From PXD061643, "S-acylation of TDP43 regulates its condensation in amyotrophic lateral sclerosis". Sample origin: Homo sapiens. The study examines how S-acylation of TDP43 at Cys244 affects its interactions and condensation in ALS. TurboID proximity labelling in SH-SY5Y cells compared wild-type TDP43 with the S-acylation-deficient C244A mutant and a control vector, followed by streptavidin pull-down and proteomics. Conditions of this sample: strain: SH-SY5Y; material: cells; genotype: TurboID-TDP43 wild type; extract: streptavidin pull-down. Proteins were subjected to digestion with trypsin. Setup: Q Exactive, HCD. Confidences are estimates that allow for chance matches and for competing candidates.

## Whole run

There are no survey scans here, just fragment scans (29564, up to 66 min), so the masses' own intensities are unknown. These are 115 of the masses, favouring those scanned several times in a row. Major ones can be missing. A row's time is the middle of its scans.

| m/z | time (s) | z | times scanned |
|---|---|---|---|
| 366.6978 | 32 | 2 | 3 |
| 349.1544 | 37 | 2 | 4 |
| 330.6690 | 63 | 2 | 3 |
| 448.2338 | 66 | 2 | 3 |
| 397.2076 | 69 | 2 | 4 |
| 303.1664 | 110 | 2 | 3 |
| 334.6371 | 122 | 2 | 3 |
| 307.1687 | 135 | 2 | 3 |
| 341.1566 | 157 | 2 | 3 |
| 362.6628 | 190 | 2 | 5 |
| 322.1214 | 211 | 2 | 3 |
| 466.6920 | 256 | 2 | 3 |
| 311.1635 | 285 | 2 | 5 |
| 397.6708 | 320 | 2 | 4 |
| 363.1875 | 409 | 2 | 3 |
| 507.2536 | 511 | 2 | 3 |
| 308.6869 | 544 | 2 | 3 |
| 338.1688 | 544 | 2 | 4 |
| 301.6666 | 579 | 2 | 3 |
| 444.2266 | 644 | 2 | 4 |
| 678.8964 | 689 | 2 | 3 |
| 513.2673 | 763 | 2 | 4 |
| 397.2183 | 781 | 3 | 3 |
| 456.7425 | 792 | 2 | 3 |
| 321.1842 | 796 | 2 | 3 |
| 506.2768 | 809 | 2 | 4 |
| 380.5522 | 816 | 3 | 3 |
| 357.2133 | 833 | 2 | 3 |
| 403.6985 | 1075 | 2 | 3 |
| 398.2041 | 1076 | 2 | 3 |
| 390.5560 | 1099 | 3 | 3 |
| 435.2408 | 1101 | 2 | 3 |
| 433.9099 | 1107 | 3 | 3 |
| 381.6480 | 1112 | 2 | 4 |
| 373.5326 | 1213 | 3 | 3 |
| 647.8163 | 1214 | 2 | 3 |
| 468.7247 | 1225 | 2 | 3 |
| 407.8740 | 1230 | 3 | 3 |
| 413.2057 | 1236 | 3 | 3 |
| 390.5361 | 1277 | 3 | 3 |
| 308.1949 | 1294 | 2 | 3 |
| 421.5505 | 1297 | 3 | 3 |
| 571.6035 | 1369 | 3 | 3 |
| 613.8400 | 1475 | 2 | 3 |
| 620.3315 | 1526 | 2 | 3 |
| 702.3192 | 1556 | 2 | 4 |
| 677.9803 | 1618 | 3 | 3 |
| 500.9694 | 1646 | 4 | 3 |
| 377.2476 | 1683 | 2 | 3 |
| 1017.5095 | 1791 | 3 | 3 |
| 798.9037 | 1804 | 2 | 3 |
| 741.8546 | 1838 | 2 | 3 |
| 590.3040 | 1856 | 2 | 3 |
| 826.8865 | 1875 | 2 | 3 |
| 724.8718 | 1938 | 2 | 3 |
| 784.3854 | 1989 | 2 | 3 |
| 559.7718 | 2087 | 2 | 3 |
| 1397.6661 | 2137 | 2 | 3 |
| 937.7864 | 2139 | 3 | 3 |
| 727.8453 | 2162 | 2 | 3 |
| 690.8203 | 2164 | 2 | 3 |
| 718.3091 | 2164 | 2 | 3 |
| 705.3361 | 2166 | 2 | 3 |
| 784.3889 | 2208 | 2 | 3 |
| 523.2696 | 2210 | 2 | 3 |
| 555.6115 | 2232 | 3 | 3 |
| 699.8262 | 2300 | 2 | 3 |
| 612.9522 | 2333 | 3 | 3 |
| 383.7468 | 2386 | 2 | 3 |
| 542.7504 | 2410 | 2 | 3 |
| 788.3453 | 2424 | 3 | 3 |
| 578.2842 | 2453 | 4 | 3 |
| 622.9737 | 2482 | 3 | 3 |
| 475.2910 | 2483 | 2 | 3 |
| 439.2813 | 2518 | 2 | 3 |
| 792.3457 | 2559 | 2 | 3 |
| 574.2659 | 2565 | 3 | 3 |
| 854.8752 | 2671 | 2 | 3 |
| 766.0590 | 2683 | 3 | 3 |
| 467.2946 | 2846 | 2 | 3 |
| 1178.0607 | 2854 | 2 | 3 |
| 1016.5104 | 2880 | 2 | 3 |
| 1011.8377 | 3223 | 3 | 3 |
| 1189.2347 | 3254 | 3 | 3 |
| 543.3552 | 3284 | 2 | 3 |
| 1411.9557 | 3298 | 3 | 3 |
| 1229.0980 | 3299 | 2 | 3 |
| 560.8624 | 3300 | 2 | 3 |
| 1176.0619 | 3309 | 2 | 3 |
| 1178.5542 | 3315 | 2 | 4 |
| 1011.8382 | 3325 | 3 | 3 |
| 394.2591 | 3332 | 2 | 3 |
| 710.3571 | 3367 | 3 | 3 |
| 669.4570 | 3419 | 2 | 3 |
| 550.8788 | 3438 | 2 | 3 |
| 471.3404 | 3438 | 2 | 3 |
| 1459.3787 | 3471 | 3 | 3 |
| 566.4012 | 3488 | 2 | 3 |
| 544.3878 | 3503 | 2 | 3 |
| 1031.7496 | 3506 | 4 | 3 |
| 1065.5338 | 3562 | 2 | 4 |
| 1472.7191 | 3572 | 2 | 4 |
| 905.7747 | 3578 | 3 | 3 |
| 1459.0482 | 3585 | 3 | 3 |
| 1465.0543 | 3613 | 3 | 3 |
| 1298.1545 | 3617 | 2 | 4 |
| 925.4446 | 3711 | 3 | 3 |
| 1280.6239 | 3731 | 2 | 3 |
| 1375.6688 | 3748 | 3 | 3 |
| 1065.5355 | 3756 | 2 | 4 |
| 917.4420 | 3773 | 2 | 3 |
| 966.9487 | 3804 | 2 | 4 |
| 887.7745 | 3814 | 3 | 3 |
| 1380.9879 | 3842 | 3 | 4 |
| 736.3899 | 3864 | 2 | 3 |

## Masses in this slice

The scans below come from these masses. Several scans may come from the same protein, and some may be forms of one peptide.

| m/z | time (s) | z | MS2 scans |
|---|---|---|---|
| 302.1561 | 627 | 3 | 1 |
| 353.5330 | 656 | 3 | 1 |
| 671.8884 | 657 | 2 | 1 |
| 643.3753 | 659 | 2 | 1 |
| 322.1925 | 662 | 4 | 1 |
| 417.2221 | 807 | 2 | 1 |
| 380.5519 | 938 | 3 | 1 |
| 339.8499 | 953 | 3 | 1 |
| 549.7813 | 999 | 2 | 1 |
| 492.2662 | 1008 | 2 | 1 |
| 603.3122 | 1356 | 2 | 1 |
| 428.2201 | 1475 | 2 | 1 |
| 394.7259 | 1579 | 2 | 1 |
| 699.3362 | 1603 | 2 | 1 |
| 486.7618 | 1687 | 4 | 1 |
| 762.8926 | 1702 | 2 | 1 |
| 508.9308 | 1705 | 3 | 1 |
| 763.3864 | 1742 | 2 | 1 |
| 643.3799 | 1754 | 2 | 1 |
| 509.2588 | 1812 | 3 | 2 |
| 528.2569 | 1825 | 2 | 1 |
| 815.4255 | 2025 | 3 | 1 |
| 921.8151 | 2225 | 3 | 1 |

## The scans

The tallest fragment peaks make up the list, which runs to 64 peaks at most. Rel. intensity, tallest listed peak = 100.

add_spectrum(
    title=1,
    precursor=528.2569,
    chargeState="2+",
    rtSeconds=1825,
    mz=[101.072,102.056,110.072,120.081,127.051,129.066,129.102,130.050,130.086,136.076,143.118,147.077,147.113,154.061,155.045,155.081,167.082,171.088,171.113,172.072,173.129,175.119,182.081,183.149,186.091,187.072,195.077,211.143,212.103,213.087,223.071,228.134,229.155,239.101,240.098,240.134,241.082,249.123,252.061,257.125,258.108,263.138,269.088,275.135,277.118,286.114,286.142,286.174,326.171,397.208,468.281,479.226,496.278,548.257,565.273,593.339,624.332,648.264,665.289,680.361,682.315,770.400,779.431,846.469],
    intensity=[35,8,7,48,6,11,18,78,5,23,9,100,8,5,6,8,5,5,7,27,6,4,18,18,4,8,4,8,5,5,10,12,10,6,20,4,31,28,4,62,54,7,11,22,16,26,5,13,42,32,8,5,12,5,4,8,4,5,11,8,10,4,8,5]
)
Candidates, best first:
#1 NGNPLDAVQQ, 0.99
Protein: Streptavidin (P22629, Streptomyces avidinii), a common contaminant
Annotated peaks: Imm-Q at 101.072; y1-H2O at 129.066; y1-NH3 at 130.050; y1 at 147.077; b2-H2O at 154.061; b2-NH3 at 155.045; b2 at 172.072; y2-H2O at 257.125; y2-NH3 at 258.108; b3-NH3 at 269.088; y2 at 275.135; b3 at 286.114; internal-DAV at 286.142; internal-PLD at 326.171; internal-PLDA at 397.208; b5-NH3 at 479.226; internal-PLDAV at 496.278; internal-PLDAVQ at 624.332; b7-NH3 at 665.289; b7 at 682.315; y7 at 770.400

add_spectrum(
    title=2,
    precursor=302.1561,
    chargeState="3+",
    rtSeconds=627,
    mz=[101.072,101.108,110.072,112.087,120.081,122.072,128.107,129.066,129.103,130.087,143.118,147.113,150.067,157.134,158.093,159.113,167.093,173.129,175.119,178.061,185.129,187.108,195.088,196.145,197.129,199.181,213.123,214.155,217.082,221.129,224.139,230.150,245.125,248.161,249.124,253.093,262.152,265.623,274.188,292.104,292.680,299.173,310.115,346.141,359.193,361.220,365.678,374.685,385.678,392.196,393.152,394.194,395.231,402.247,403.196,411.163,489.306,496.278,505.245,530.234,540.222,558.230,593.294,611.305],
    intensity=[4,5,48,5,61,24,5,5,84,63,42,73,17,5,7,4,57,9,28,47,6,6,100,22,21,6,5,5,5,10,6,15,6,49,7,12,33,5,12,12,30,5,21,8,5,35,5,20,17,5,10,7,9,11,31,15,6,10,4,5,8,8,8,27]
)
Candidates, best first:
#1 VGHDTFTK, 0.99
Protein: Streptavidin (P22629, Streptomyces avidinii), a common contaminant
Annotated peaks: Imm-K at 101.108; Imm-H at 110.072; Imm-F at 120.081; a2 at 129.103; y1-NH3 at 130.087; y1 at 147.113; internal-GH-CO at 167.093; internal-GH at 195.088; internal-DT at 217.082; internal-TF-CO at 221.129; y2-H2O at 230.150; y2 at 248.161; internal-TF at 249.124; internal-HD at 253.093; internal-GHD at 310.115; y6-H2O^2 at 365.678; y6^2 at 374.685; y7-H2O^2 at 394.194; y3 at 395.231; y7^2 at 403.196; internal-GHDT at 411.163; y4 at 496.278; y5-H2O at 593.294; y5 at 611.305

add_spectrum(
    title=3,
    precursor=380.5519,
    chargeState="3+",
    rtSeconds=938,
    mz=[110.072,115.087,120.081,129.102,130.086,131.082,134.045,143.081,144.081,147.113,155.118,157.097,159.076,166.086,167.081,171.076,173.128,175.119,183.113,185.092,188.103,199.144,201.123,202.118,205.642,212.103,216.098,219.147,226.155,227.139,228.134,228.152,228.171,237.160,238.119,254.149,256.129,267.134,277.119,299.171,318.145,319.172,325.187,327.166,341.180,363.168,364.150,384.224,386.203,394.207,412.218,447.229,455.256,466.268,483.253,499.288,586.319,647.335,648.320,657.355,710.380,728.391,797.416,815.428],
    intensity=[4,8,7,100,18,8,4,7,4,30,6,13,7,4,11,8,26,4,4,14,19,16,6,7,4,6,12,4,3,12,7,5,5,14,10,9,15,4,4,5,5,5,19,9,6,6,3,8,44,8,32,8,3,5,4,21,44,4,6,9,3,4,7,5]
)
Candidates, best first:
#1 VKPSAASID(-18.01)AAK, 0.80
#2 something else, 0.20
Protein: Streptavidin (P22629, Streptomyces avidinii), a common contaminant, if the peptide is right
Annotated peaks: y1-H2O at 129.102; y1-NH3 at 130.086; y1 at 147.113; y4-NH3^2 at 185.092; y2-NH3 at 201.123; b2 at 228.171; internal-PSA-H2O at 238.119; internal-PSA at 256.129; internal-PSAA at 327.166; internal-KPSA at 384.224; y4 at 386.203; b5-NH3 at 466.268; y5 at 499.288; y6 at 586.319; y7 at 657.355; y8-H2O at 710.380; y8 at 728.391; y9-H2O at 797.416; y9 at 815.428

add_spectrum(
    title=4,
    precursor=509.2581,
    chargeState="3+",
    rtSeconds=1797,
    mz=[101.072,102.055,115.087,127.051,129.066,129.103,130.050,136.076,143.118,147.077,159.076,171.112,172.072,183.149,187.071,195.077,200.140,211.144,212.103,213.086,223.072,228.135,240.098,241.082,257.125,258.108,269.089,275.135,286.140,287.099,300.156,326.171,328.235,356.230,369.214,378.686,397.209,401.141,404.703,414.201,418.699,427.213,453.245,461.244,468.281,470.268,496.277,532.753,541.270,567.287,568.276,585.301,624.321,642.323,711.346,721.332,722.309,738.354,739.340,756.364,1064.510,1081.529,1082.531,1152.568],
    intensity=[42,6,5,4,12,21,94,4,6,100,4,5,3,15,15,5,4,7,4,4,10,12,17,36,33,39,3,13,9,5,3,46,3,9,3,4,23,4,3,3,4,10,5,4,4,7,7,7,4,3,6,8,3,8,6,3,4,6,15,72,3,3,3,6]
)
Against scan 1, the neutral mass is about 470.25 Da heavier. Shared peaks include scan 1's y1 and y2. Moved by the same mass: that scan's b2 to 642.323 (b7 here), b3 to 756.364 (b8 here), b7 to 1152.568 (b12 here).
Candidates, best first:
#1 KAGVNN(+0.98)GNPLDAVQQ, 0.98
Protein: Streptavidin (P22629, Streptomyces avidinii), a common contaminant
Annotated peaks: Imm-Q at 101.072; y1-H2O at 129.066; y1-NH3 at 130.050; internal-AV-CO at 143.118; y1 at 147.077; internal-DA-CO at 159.076; internal-AV at 171.112; internal-GN at 172.072; internal-PL-CO at 183.149; internal-DA at 187.071; b2 at 200.140; internal-PL at 211.144; internal-NP at 212.103; internal-VQ at 228.135; y2-H2O at 257.125; y2-NH3 at 258.108; y2 at 275.135; internal-DAV at 286.140; internal-NN(+0.98)G at 287.099; internal-LDA at 300.156; internal-PLD at 326.171; a4 at 328.235; b4 at 356.230; b8^2 at 378.686; internal-PLDA at 397.209; internal-NN(+0.98)GN at 401.141; internal-DAVQ at 414.201; b9-NH3^2 at 418.699; b9^2 at 427.213; b5-NH3 at 453.245; b5 at 470.268; internal-PLDAV at 496.277; b11-NH3^2 at 532.753; b11^2 at 541.270; b6-H2O at 567.287; b6-NH3 at 568.276; b6 at 585.301; b7 at 642.323; b8-H2O at 738.354; b8-NH3 at 739.340; b8 at 756.364; b11-NH3 at 1064.510; b11 at 1081.529; b11 M+1 at 1082.531; b12 at 1152.568

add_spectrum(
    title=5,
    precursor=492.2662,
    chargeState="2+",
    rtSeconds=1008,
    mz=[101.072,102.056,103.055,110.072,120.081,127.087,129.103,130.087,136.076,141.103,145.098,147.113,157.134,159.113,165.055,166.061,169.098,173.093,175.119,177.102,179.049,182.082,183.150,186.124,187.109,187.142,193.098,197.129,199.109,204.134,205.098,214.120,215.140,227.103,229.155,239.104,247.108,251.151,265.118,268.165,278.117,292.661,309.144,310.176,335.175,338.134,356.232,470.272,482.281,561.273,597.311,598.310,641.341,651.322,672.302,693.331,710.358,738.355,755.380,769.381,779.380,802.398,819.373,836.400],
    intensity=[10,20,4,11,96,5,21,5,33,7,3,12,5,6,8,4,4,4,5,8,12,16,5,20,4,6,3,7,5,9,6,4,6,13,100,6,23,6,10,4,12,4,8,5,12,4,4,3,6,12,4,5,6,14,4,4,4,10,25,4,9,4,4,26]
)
Candidates, best first:
#1 KAGVNNGNPL, 0.99
Protein: Streptavidin (P22629, Streptomyces avidinii), a common contaminant
Annotated peaks: y2 at 229.155; b6^2 at 292.661; b4 at 356.232; b5 at 470.272; b7 at 641.341; b8-NH3 at 738.355; b8 at 755.380

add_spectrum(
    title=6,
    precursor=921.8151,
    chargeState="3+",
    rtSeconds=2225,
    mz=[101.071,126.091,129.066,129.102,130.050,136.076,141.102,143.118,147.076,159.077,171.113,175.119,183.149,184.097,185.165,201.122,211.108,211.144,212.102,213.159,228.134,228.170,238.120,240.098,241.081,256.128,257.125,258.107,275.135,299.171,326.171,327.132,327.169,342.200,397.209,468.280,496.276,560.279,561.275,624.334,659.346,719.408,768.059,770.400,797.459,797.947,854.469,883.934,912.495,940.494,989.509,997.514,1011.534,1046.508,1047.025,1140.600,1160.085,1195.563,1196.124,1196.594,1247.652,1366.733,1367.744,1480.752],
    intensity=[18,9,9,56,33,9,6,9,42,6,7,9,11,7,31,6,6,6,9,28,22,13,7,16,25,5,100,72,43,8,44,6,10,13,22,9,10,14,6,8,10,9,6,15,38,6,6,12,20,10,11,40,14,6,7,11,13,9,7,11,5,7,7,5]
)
Candidates, best first:
#1 VKPSAASIDAAK(+100.02)KAGVNNGNPLDAVQQ, 0.20
#2 VKPSAASIDAAKK(+100.02)AGVNNGNPLDAVQQ, 0.15
#3 something else, 0.65
Localization is not certain.
Protein: Streptavidin (P22629, Streptomyces avidinii), a common contaminant, if the peptide is right
Annotated peaks for the first candidate: Imm-Q at 101.071; y1-H2O at 129.066; y1-NH3 at 130.050; y1 at 147.076; b2-NH3 at 211.144; internal-AGV at 228.134; b2 at 228.170; internal-PSA-H2O at 238.120; internal-PSA at 256.128; y2-H2O at 257.125; y2-NH3 at 258.107; y2 at 275.135; internal-AVQ at 299.171; internal-PLD at 326.171; internal-PLDA at 397.209; internal-PLDAV at 496.276; y5 at 560.279; b7-NH3 at 624.334; y7 at 770.400; b16^2 at 797.947; b10 at 940.494; b20^2 at 997.514; b11 at 1011.534; b23^2 at 1160.085; b13 at 1367.744

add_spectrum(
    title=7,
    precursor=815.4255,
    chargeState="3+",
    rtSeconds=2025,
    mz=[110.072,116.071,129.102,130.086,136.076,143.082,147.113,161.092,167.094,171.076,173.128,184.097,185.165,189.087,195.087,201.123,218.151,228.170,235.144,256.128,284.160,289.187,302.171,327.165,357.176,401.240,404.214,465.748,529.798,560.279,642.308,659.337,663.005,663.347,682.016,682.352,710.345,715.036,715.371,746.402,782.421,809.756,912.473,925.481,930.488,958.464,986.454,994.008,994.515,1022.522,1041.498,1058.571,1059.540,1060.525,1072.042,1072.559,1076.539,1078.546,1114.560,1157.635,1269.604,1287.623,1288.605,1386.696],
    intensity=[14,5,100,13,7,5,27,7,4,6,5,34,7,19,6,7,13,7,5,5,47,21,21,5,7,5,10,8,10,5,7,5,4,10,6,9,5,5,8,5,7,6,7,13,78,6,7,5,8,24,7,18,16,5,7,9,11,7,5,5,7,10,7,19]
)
Candidates, best first:
#1 STLVGHDTFTK(+100.02)VKPSAASIDAAK, 0.90
Protein: Streptavidin (P22629, Streptomyces avidinii), a common contaminant
Annotated peaks: Imm-H at 110.072; y1-H2O at 129.102; y1-NH3 at 130.086; internal-AA at 143.082; y1 at 147.113; a2 at 161.092; internal-GH-CO at 167.094; b2-H2O at 171.076; b2 at 189.087; internal-GH at 195.087; y2-NH3 at 201.123; y2 at 218.151; internal-VK at 228.170; internal-PSA at 256.128; b3-H2O at 284.160; y3 at 289.187; b3 at 302.171; internal-PSAA at 327.165; b4 at 401.240; y4 at 404.214; y10^2 at 465.748; y11^2 at 529.798; a7 at 682.352; b7 at 710.345; y20^3 at 715.036; y20^3 M+1 at 715.371; y8 at 746.402; parent-NH3^3 at 809.756; y10-H2O at 912.473; y17^2 at 925.481; y10 at 930.488; b9 at 958.464; y18^2 at 994.008; y18^2 M+1 at 994.515; y19^2 at 1022.522; b10-H2O at 1041.498; b20^2 at 1078.546; b11-H2O at 1269.604; b11 at 1287.623; b12 at 1386.696

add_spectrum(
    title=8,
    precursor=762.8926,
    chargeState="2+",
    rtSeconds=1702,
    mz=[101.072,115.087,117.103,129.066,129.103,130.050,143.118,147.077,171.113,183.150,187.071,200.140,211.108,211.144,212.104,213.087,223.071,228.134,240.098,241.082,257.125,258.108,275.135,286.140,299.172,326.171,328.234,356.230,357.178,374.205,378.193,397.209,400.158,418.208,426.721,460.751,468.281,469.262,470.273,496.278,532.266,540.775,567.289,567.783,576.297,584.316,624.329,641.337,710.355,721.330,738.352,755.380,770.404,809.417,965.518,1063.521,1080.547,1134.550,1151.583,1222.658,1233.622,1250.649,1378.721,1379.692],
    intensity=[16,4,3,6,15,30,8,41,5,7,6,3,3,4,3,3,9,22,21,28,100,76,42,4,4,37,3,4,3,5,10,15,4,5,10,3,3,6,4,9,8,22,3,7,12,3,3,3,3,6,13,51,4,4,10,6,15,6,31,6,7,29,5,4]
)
Against scan 4, this peptide measures about 0.98 Da lighter. The peaks in common include scan 4's b2, b4, b5, y1 and y2. Moved by the same mass, divided by the ion's charge: that scan's b6 to 584.316, b7 to 641.337, b8 to 755.380, b8^2 to 378.193, b9^2 to 426.721.
Candidates, best first:
#1 KAGVNNGNPLDAVQQ, 0.99
Protein: Streptavidin (P22629, Streptomyces avidinii), a common contaminant
Annotated peaks: Imm-Q at 101.072; y1-H2O at 129.066; y1-NH3 at 130.050; internal-AV-CO at 143.118; y1 at 147.077; internal-AV at 171.113; internal-PL-CO at 183.150; internal-DA at 187.071; b2 at 200.140; internal-PL at 211.144; internal-NP at 212.104; internal-VQ at 228.134; y2-H2O at 257.125; y2-NH3 at 258.108; y2 at 275.135; internal-DAV at 286.140; internal-AVQ at 299.172; internal-PLD at 326.171; a4 at 328.234; b4 at 356.230; y3-NH3 at 357.178; y3 at 374.205; b8^2 at 378.193; internal-PLDA at 397.209; internal-NNGN at 400.158; b9-NH3^2 at 418.208; b9^2 at 426.721; b5 at 470.273; internal-PLDAV at 496.278; b11-NH3^2 at 532.266; b11^2 at 540.775; b6-NH3 at 567.289; b12-NH3^2 at 567.783; b12^2 at 576.297; b6 at 584.316; b7 at 641.337; b8-NH3 at 738.352; b8 at 755.380; y7 at 770.404; b10 at 965.518; b11-NH3 at 1063.521; b11 at 1080.547; b12-NH3 at 1134.550; b12 at 1151.583; a13 at 1222.658; b13-NH3 at 1233.622; b13 at 1250.649; b14 at 1378.721

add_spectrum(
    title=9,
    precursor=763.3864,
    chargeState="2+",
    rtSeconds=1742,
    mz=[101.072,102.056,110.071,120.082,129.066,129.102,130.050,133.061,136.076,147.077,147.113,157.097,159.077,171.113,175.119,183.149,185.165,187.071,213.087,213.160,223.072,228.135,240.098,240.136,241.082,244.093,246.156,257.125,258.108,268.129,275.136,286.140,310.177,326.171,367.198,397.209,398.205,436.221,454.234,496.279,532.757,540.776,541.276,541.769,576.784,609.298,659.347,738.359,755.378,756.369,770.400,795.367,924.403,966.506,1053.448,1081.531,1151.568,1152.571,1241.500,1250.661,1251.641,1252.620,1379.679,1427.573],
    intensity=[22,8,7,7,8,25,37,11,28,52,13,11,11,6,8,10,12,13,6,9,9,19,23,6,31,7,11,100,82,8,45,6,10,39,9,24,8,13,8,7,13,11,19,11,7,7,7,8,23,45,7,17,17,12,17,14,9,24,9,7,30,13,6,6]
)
Candidates, best first:
#1 KAGVNN(+0.98)GNPLDAVQQ, 0.40
#2 KAGVN(+0.98)NGNPLDAVQQ, 0.25
#3 KAGVNNGN(+0.98)PLDAVQQ, 0.15
#4 something else, 0.20
Localization is not certain.
Protein: Streptavidin (P22629, Streptomyces avidinii), a common contaminant, if the peptide is right
Annotated peaks for the first candidate: Imm-Q at 101.072; y1-H2O at 129.066; y1-NH3 at 130.050; y1 at 147.077; internal-AGV at 228.135; b3-NH3 at 240.136; y2-H2O at 257.125; y2-NH3 at 258.108; y2 at 275.136; internal-DAV at 286.140; internal-PLD at 326.171; internal-PLDA at 397.209; internal-PLDAV at 496.279; b11-NH3^2 at 532.757; b11^2 at 541.276; b12^2 at 576.784; b8-H2O at 738.359; b8 at 756.369; y7 at 770.400; b10 at 966.506; b11 at 1081.531; b12 at 1152.571; b13 at 1251.641; b14 at 1379.679

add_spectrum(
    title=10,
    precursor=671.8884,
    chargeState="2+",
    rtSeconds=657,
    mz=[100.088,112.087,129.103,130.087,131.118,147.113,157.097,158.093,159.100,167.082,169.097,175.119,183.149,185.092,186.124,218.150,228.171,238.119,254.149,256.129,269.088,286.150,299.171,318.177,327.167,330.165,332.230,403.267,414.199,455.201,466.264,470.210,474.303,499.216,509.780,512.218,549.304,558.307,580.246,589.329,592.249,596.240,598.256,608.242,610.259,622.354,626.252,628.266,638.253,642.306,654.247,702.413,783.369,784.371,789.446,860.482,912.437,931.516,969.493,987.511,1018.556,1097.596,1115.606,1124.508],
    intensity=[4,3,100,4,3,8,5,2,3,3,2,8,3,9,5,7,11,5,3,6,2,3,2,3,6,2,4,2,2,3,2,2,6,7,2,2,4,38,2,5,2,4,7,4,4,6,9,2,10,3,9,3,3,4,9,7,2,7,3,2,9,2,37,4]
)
Candidates, best first:
#1 VKPSAASIDAAK(+57.02)K, 0.90
Protein: Streptavidin (P22629, Streptomyces avidinii), a common contaminant
Annotated peaks: y1-H2O at 129.103; y1-NH3 at 130.087; y1 at 147.113; b2 at 228.171; internal-PSA-H2O at 238.119; internal-PSA at 256.129; internal-PSAA at 327.167; y2 at 332.230; y3 at 403.267; internal-PSAAS at 414.199; y9^2 at 466.264; y4 at 474.303; y10^2 at 509.780; y11-H2O^2 at 549.304; y11^2 at 558.307; y5 at 589.329; y12^2 at 622.354; y6 at 702.413; y7 at 789.446; y8 at 860.482; y9 at 931.516; y10 at 1018.556; y11-H2O at 1097.596; y11 at 1115.606

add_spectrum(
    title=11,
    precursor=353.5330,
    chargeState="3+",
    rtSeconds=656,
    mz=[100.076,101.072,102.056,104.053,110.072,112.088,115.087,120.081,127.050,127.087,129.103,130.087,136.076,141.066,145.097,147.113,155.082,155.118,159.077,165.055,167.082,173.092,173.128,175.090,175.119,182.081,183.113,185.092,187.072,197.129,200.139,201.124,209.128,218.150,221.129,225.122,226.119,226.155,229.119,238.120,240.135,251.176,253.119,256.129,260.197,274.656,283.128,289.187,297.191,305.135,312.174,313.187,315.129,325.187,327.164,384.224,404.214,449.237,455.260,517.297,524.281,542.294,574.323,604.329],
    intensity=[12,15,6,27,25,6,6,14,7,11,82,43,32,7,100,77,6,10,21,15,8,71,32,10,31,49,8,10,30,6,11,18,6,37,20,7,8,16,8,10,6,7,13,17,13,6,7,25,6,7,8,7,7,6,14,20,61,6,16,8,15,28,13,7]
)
Against scan 7, the neutral mass is about 1385.68 Da lighter. Recurring here: scan 7's y1, y2, y3 and y4.
Candidates, best first:
#1 KPSAASIDAAK, 0.99
Protein: Streptavidin (P22629, Streptomyces avidinii), a common contaminant
Annotated peaks: y1-H2O at 129.103; y1-NH3 at 130.087; y3^2 at 145.097; y1 at 147.113; y2-H2O at 200.139; y2-NH3 at 201.124; b2-NH3 at 209.128; y2 at 218.150; b2 at 226.155; internal-PSA-H2O at 238.120; internal-PSA at 256.129; y3 at 289.187; b3 at 313.187; internal-PSAA at 327.164; b4 at 384.224; y4 at 404.214; b5 at 455.260; y5 at 517.297; b6-H2O at 524.281; b6 at 542.294; y6 at 604.329

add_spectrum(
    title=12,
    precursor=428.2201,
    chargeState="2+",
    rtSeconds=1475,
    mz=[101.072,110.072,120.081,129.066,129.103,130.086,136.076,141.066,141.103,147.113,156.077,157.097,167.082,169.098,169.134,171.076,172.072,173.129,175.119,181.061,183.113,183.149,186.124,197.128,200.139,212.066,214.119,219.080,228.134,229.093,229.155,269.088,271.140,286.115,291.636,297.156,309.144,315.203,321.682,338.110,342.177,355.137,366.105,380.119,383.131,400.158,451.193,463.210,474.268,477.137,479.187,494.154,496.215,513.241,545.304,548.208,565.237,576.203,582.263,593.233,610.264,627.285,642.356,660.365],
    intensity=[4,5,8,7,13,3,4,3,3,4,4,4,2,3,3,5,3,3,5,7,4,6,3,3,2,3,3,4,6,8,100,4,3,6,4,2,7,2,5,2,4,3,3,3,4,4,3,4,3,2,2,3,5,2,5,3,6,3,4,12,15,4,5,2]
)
Against scan 5, the neutral mass is about 128.09 Da lighter. Recurring here: scan 5's y2. Shifted by that mass: that scan's b4 to 228.134 (b3 here), b5 to 342.177 (b4 here), b7 to 513.241 (b6 here), b8 to 627.285 (b7 here).
Candidates, best first:
#1 AGVNNGNPL, 0.95
Protein: Streptavidin (P22629, Streptomyces avidinii), a common contaminant
Annotated peaks: a2 at 101.072; b2 at 129.066; internal-GV-CO at 129.103; internal-GV at 157.097; internal-NG at 172.072; internal-VN-CO at 186.124; a3 at 200.139; internal-VN at 214.119; b3 at 228.134; internal-NN at 229.093; y2 at 229.155; internal-GVN at 271.140; internal-NNG at 286.115; b4 at 342.177; internal-NNGN at 400.158; b6-NH3 at 496.215; b6 at 513.241; b7-NH3 at 610.264; b7 at 627.285

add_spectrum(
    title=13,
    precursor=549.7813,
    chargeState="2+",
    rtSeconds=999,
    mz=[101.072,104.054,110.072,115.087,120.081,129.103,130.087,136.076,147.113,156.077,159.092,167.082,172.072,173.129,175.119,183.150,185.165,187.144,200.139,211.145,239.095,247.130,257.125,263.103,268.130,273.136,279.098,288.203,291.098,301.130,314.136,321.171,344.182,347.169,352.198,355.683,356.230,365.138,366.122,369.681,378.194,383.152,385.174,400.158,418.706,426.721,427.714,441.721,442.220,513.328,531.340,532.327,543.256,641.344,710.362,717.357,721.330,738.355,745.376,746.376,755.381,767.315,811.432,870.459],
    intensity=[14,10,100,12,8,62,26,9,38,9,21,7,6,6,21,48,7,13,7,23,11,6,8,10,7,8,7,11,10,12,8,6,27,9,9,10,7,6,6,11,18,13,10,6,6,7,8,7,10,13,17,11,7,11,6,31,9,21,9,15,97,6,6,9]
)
Compared with scan 5, this peptide measures about 115.03 Da heavier. The peaks in common include scan 5's b4, b7 and b8. Moved by the same mass: scan 5's y2 to 344.182 (y3 here).
Candidates, best first:
#1 KAGVNNGNPLD, 0.99
Protein: Streptavidin (P22629, Streptomyces avidinii), a common contaminant
Annotated peaks: b2 at 200.139; y2 at 247.130; b7^2 at 321.171; y3 at 344.182; b4 at 356.230; b8-NH3^2 at 369.681; b8^2 at 378.194; internal-NNGN at 400.158; b9^2 at 426.721; b7 at 641.344; b8-NH3 at 738.355; b8 at 755.381

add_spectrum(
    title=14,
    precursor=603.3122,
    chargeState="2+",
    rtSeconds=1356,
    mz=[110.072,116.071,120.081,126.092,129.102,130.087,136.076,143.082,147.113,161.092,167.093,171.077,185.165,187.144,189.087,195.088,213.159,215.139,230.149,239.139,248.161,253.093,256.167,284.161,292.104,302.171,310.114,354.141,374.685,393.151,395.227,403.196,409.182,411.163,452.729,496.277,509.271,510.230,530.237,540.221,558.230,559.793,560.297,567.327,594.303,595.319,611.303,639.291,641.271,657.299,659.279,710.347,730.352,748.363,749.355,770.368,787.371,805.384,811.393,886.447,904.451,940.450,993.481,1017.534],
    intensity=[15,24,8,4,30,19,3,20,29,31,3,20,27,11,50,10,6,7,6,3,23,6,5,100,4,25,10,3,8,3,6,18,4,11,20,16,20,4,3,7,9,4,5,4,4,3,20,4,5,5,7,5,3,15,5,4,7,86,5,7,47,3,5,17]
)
Compared with scan 2, the neutral mass is about 301.16 Da heavier. Shared peaks include scan 2's y1, y2, y3, y4, y5, y6^2 and y7^2.
Candidates, best first:
#1 STLVGHDTFTK, 0.99
Protein: Streptavidin (P22629, Streptomyces avidinii), a common contaminant
Annotated peaks: Imm-H at 110.072; Imm-F at 120.081; y1-H2O at 129.102; y1-NH3 at 130.087; y1 at 147.113; a2 at 161.092; internal-GH-CO at 167.093; b2-H2O at 171.077; internal-LV-CO at 185.165; internal-TL-CO at 187.144; b2 at 189.087; internal-GH at 195.088; internal-LV at 213.159; internal-TL at 215.139; y2-H2O at 230.149; y2 at 248.161; internal-HD at 253.093; b3-H2O at 284.161; b3 at 302.171; internal-GHD at 310.114; internal-HDT at 354.141; y6^2 at 374.685; y3 at 395.227; y7^2 at 403.196; internal-VGHD at 409.182; internal-GHDT at 411.163; y8^2 at 452.729; y4 at 496.277; y9^2 at 509.271; y10^2 at 559.793; y10^2 M+1 at 560.297; a6 at 567.327; parent-H2O^2 at 594.303; b6 at 595.319; y5 at 611.303; b7 at 710.347; y6-H2O at 730.352; y6 at 748.363; y7-H2O at 787.371; y7 at 805.384; b8 at 811.393; y8-H2O at 886.447; y8 at 904.451; b9-H2O at 940.450; y9 at 1017.534

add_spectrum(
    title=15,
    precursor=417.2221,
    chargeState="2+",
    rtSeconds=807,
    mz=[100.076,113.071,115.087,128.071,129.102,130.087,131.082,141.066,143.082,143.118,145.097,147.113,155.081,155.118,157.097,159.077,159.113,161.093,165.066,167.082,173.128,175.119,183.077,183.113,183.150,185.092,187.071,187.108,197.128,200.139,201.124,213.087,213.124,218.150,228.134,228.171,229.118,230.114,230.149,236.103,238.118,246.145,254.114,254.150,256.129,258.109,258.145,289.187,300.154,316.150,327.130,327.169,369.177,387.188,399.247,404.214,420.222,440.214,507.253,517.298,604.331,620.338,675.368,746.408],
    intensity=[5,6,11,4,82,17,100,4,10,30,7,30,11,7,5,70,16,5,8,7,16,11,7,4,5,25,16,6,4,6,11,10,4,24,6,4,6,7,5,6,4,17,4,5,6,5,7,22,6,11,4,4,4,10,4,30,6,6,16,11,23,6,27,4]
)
Relative to scan 11, this peptide measures about 225.15 Da lighter. Recurring here: that scan's y1, y2, y3, y4, y5 and y6. Moved by the same mass: that scan's b4 to 159.077 (b2 here), b5 to 230.114 (b3 here).
Candidates, best first:
#1 SAASIDAAK, 0.99
Protein: Streptavidin (P22629, Streptomyces avidinii), a common contaminant
Annotated peaks: internal-AA-CO at 115.087; y1-H2O at 129.102; y1-NH3 at 130.087; a2 at 131.082; b2-H2O at 141.066; internal-AA at 143.082; y1 at 147.113; b2 at 159.077; internal-DA at 187.071; y2-H2O at 200.139; y2-NH3 at 201.124; y2 at 218.150; internal-ID at 229.118; b3 at 230.114; internal-DAA at 258.109; y3 at 289.187; internal-IDA at 300.154; internal-SID at 316.150; y4-NH3 at 387.188; y4 at 404.214; y5 at 517.298; y6 at 604.331; y7 at 675.368; y8 at 746.408

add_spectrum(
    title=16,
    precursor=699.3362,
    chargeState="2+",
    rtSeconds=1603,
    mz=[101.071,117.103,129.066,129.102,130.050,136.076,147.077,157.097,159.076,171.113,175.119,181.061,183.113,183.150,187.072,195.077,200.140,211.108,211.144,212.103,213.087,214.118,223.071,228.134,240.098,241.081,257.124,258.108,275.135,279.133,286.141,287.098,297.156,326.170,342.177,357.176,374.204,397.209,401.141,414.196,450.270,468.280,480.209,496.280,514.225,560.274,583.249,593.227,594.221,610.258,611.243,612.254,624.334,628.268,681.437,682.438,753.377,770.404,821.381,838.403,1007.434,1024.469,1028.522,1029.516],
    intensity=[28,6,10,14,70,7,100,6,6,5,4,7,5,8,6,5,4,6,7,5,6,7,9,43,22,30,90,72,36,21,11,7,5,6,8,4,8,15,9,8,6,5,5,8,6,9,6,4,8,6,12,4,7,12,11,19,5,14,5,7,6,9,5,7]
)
Relative to scan 4, the neutral mass is about 128.09 Da lighter. The peaks in common include scan 4's y1 and y2. Shifted by that mass: that scan's b4 to 228.134 (b3 here), b5 to 342.177 (b4 here), b7 to 514.225 (b6 here), b8 to 628.268 (b7 here), b12 to 1024.469 (b11 here).
Candidates, best first:
#1 AGVNN(+0.98)GNPLDAVQQ, 0.95
Protein: Streptavidin (P22629, Streptomyces avidinii), a common contaminant
Annotated peaks: a2 at 101.071; b2 at 129.066; internal-GV-CO at 129.102; y1-NH3 at 130.050; y1 at 147.077; internal-GV at 157.097; internal-DA-CO at 159.076; internal-AV at 171.113; internal-PL-CO at 183.150; internal-DA at 187.072; a3 at 200.140; internal-PL at 211.144; internal-NP at 212.103; internal-VN at 214.118; b3 at 228.134; y2-H2O at 257.124; y2-NH3 at 258.108; y2 at 275.135; internal-DAV at 286.141; internal-NN(+0.98)G at 287.098; internal-PLD at 326.170; b4 at 342.177; y3-NH3 at 357.176; y3 at 374.204; internal-PLDA at 397.209; internal-NN(+0.98)GN at 401.141; internal-DAVQ at 414.196; internal-PLDAV at 496.280; b6 at 514.225; b7-H2O at 610.258; b7-NH3 at 611.243; internal-PLDAVQ at 624.334; b7 at 628.268; y7-NH3 at 753.377; y7 at 770.404; b9-NH3 at 821.381; b9 at 838.403; b11-NH3 at 1007.434; b11 at 1024.469

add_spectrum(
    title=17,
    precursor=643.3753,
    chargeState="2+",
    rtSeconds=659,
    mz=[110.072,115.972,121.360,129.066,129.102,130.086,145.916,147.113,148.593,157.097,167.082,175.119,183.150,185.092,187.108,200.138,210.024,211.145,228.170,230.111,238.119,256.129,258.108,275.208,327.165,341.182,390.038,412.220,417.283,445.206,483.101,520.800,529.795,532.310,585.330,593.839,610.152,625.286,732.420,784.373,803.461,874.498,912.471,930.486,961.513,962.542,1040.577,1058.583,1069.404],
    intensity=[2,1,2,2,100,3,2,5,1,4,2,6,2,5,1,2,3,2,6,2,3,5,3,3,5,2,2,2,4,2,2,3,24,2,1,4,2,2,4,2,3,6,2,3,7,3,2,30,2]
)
Relative to scan 10, the neutral mass is about 57.03 Da lighter. The peaks in common include that scan's b2 and y1. Moved by the same mass: that scan's y2 to 275.208, y4 to 417.283, y5 to 532.310, y7 to 732.420, y8 to 803.461.
Candidates, best first:
#1 VKPSAASIDAAKK, 0.99
Protein: Streptavidin (P22629, Streptomyces avidinii), a common contaminant
Annotated peaks: y1-H2O at 129.102; y1-NH3 at 130.086; y1 at 147.113; b2-NH3 at 211.145; b2 at 228.170; internal-SAA at 230.111; internal-PSA-H2O at 238.119; internal-PSA at 256.129; internal-DAA at 258.108; y2 at 275.208; internal-PSAA at 327.165; y4 at 417.283; y11^2 at 529.795; y5 at 532.310; y12-NH3^2 at 585.330; y12^2 at 593.839; y7 at 732.420; y8 at 803.461; y9 at 874.498; y11-H2O at 1040.577; y11 at 1058.583

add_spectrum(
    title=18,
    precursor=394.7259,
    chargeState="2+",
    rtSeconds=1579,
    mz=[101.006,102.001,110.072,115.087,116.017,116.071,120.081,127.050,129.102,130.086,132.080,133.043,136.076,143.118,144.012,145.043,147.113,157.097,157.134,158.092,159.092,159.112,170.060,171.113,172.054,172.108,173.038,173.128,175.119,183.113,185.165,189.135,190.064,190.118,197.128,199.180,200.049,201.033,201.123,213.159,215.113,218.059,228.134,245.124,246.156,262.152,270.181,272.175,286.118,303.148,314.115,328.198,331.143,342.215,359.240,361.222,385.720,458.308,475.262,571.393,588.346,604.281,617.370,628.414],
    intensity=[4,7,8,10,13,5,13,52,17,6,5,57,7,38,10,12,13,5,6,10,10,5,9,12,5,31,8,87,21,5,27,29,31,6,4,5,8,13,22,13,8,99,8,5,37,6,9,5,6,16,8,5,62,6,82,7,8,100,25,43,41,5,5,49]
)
Candidates, best first:
#1 C(+57.02)GIAVIR, 0.75
#2 C(+57.02)GIVAIR, 0.20
The order of two neighbouring residues is in doubt.
Protein: 5-taurinomethyluridine-[tRNA] synthase subunit GTPB3, mitochondrial (GTPBP3, Q969Y2), if the peptide is right
Annotated peaks for the first candidate: a1 at 133.043; y1-NH3 at 158.092; y1 at 175.119; a2 at 190.064; b2-H2O at 200.049; b2 at 218.059; a3 at 303.148; b3 at 331.143; parent-H2O^2 at 385.720; y4 at 458.308; y5 at 571.393; y6 at 628.414

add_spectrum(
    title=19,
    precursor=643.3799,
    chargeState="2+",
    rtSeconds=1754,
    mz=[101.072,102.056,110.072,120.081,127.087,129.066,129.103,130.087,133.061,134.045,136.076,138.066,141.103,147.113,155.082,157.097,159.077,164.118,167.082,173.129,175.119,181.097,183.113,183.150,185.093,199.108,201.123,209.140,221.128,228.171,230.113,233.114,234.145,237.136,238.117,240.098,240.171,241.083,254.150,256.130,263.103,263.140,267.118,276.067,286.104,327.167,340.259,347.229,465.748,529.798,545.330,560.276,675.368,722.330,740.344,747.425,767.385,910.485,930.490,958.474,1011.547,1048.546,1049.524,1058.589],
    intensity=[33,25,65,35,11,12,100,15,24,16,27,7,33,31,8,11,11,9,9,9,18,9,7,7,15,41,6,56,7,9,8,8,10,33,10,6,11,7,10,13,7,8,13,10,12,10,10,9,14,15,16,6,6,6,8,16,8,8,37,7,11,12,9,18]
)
Relative to scan 7, the neutral mass is about 1158.51 Da lighter. Recurring here: that scan's y1, y10, y10^2 and y11^2.
Candidates, best first:
#1 KVKPSAASIDAAK, 0.55
#2 VKPSAASIDAAKK, 0.05
#3 something else, 0.40
More than one peptide fits the precursor and some of the fragments.
Protein: Streptavidin (P22629, Streptomyces avidinii), a common contaminant, if the peptide is right
Annotated peaks for the first candidate: y1-H2O at 129.103; y1-NH3 at 130.087; y1 at 147.113; y2-NH3 at 201.123; b2 at 228.171; y10^2 at 465.748; y11^2 at 529.798; y7 at 675.368; y10 at 930.490; y11 at 1058.589

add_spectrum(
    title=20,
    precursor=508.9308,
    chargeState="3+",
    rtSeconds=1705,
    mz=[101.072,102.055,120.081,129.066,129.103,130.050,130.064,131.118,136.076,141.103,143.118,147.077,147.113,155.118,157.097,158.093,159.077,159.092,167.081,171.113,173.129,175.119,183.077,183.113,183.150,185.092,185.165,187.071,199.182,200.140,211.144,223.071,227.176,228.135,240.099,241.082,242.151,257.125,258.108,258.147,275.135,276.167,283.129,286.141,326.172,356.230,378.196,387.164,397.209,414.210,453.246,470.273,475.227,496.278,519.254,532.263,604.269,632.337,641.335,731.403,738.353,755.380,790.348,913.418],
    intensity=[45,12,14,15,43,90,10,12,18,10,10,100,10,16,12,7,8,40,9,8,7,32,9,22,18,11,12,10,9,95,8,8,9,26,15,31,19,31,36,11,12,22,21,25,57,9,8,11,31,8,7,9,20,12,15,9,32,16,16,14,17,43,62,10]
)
The same neutral mass as scan 8, in a different charge state and at about the same time. The peaks in common include scan 8's b2, b4, b5, b7, b8, b8^2, y1 and y2.
Candidates, best first:
#1 KAGVNNGNPLDAVQQ, 0.99
Protein: Streptavidin (P22629, Streptomyces avidinii), a common contaminant
Annotated peaks: Imm-Q at 101.072; b3-H2O^2 at 120.081; y1-H2O at 129.066; y1-NH3 at 130.050; y1 at 147.077; b2-NH3 at 183.113; b2 at 200.140; internal-AGV at 228.135; y2-H2O at 257.125; y2-NH3 at 258.108; y2 at 275.135; internal-DAV at 286.141; internal-PLD at 326.172; b4 at 356.230; b8^2 at 378.196; internal-PLDA at 397.209; b5-NH3 at 453.246; b5 at 470.273; internal-PLDAV at 496.278; b11-NH3^2 at 532.263; b7 at 641.335; b8-NH3 at 738.353; b8 at 755.380

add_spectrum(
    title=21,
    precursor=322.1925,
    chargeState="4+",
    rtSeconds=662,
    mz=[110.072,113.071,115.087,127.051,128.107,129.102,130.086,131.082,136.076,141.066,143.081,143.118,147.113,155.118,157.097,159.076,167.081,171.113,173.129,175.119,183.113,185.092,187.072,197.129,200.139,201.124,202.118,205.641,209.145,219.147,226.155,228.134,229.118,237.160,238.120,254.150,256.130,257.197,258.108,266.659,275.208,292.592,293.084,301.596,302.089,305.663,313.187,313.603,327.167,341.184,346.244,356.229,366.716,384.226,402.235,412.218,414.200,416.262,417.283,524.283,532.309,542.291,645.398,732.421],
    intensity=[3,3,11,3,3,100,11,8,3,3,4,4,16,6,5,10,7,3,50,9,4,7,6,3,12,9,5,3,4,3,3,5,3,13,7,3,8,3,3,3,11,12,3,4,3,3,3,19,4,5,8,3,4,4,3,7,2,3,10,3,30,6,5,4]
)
The same neutral mass as scan 17, in a different charge state and at about the same time. Recurring here: scan 17's y1, y2, y4, y5 and y7.
Candidates, best first:
#1 VKPSAASIDAAKK, 0.99
Protein: Streptavidin (P22629, Streptomyces avidinii), a common contaminant
Annotated peaks: y1-H2O at 129.102; y1-NH3 at 130.086; y1 at 147.113; y4^2 at 209.145; internal-PSA-H2O at 238.120; internal-PSA at 256.130; y2-H2O at 257.197; internal-DAA at 258.108; y5^2 at 266.659; y2 at 275.208; internal-KPS at 313.187; internal-PSAA at 327.167; y3 at 346.244; y7^2 at 366.716; internal-KPSA at 384.226; y8^2 at 402.235; internal-PSAAS at 414.200; y4 at 417.283; y5 at 532.309; y6 at 645.398; y7 at 732.421

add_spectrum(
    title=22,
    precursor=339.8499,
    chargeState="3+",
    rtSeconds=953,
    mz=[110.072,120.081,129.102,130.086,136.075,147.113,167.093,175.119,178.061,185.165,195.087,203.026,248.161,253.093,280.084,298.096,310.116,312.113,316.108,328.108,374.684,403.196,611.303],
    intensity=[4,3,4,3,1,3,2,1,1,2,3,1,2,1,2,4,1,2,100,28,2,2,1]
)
Compared with scan 2, this peptide measures about 113.08 Da heavier. Shared peaks include that scan's y1, y2, y5, y6^2 and y7^2.
Candidates, best first:
#1 LVGHDTFTK, 0.90
Protein: Streptavidin (P22629, Streptomyces avidinii), a common contaminant
Annotated peaks: Imm-H at 110.072; Imm-F at 120.081; y1-H2O at 129.102; y1-NH3 at 130.086; y1 at 147.113; a2 at 185.165; y2 at 248.161; y6^2 at 374.684; y7^2 at 403.196; y5 at 611.303

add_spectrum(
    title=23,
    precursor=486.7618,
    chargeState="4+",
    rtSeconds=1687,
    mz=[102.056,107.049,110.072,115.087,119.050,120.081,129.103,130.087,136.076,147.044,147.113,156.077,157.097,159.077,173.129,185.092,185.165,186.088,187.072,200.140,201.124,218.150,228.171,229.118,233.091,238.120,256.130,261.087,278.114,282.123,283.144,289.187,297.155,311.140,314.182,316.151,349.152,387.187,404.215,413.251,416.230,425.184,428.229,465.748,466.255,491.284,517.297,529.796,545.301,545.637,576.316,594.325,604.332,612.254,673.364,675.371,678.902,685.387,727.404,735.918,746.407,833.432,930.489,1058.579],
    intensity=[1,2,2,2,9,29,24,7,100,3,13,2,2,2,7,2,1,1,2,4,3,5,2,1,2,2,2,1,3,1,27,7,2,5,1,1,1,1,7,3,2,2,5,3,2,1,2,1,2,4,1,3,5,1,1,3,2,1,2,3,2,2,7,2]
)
Compared with scan 11, this peptide measures about 885.44 Da heavier. The peaks in common include that scan's y1, y2, y3, y4, y5 and y6.
Candidates, best first:
#1 GHDTFTKVKPSAASIDAAK, 0.99
Protein: Streptavidin (P22629, Streptomyces avidinii), a common contaminant
Annotated peaks: Imm-H at 110.072; Imm-F at 120.081; y1-H2O at 129.103; y1-NH3 at 130.087; y1 at 147.113; y2-H2O at 200.140; y2-NH3 at 201.124; y2 at 218.150; internal-PSA-H2O at 238.120; internal-PSA at 256.130; a3 at 282.123; y3 at 289.187; internal-SID at 316.151; y4-NH3 at 387.187; y4 at 404.215; y10^2 at 465.748; y5 at 517.297; y11^2 at 529.796; y16^3 at 545.637; y6 at 604.332; y7 at 675.371; y14-NH3^2 at 685.387; y8 at 746.407; y9 at 833.432; y10 at 930.489; y11 at 1058.579

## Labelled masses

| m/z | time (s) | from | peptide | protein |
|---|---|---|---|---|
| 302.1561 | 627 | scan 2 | VGHDTFTK | Streptavidin (P22629) of Streptomyces avidinii, a contaminant |
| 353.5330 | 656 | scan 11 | KPSAASIDAAK | Streptavidin (P22629) of Streptomyces avidinii, a contaminant |
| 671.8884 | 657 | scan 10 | VKPSAASIDAAK(+57.02)K | Streptavidin (P22629) of Streptomyces avidinii, a contaminant |
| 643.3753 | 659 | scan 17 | VKPSAASIDAAKK | Streptavidin (P22629) of Streptomyces avidinii, a contaminant |
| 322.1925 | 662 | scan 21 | VKPSAASIDAAKK | Streptavidin (P22629) of Streptomyces avidinii, a contaminant |
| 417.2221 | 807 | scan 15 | SAASIDAAK | Streptavidin (P22629) of Streptomyces avidinii, a contaminant |
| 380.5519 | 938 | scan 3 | VKPSAASID(-18.01)AAK (uncertain) | Streptavidin (P22629) of Streptomyces avidinii, a contaminant, if the peptide is right |
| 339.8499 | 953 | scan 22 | LVGHDTFTK | Streptavidin (P22629) of Streptomyces avidinii, a contaminant |
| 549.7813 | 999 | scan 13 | KAGVNNGNPLD | Streptavidin (P22629) of Streptomyces avidinii, a contaminant |
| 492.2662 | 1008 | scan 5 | KAGVNNGNPL | Streptavidin (P22629) of Streptomyces avidinii, a contaminant |
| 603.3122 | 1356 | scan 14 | STLVGHDTFTK | Streptavidin (P22629) of Streptomyces avidinii, a contaminant |
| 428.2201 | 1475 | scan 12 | AGVNNGNPL | Streptavidin (P22629) of Streptomyces avidinii, a contaminant |
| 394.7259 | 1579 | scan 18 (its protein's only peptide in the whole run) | C(+57.02)GIAVIR (uncertain) | GTPBP3, if the peptide is right (rests on one peptide) |
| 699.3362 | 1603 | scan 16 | AGVNN(+0.98)GNPLDAVQQ | Streptavidin (P22629) of Streptomyces avidinii, a contaminant |
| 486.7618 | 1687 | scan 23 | GHDTFTKVKPSAASIDAAK | Streptavidin (P22629) of Streptomyces avidinii, a contaminant |
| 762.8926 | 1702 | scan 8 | KAGVNNGNPLDAVQQ | Streptavidin (P22629) of Streptomyces avidinii, a contaminant |
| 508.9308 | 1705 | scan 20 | KAGVNNGNPLDAVQQ | Streptavidin (P22629) of Streptomyces avidinii, a contaminant |
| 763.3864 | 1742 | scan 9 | KAGVNN(+0.98)GNPLDAVQQ (only a guess) | Streptavidin (P22629) of Streptomyces avidinii, a contaminant, if the peptide is right |
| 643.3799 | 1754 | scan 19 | KVKPSAASIDAAK (uncertain) | Streptavidin (P22629) of Streptomyces avidinii, a contaminant, if the peptide is right |
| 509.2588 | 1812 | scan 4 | KAGVNN(+0.98)GNPLDAVQQ | Streptavidin (P22629) of Streptomyces avidinii, a contaminant |
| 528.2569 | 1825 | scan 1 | NGNPLDAVQQ | Streptavidin (P22629) of Streptomyces avidinii, a contaminant |
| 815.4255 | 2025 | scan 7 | STLVGHDTFTK(+100.02)VKPSAASIDAAK | Streptavidin (P22629) of Streptomyces avidinii, a contaminant |
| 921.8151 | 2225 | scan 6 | VKPSAASIDAAK(+100.02)KAGVNNGNPLDAVQQ (only a guess) | Streptavidin (P22629) of Streptomyces avidinii, a contaminant, if the peptide is right |

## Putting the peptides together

- Scans 1, 2, 4, 5, 7, 8, 10, 11, 12, 13, 14, 15, 16, 17, 20, 21, 22 and 23: 14 peptides of Streptavidin (P22629, Streptomyces avidinii), a common contaminant. These scans cover residues 146-183 of its 183 residues. Scans 3, 6, 9 and 19 may belong here too.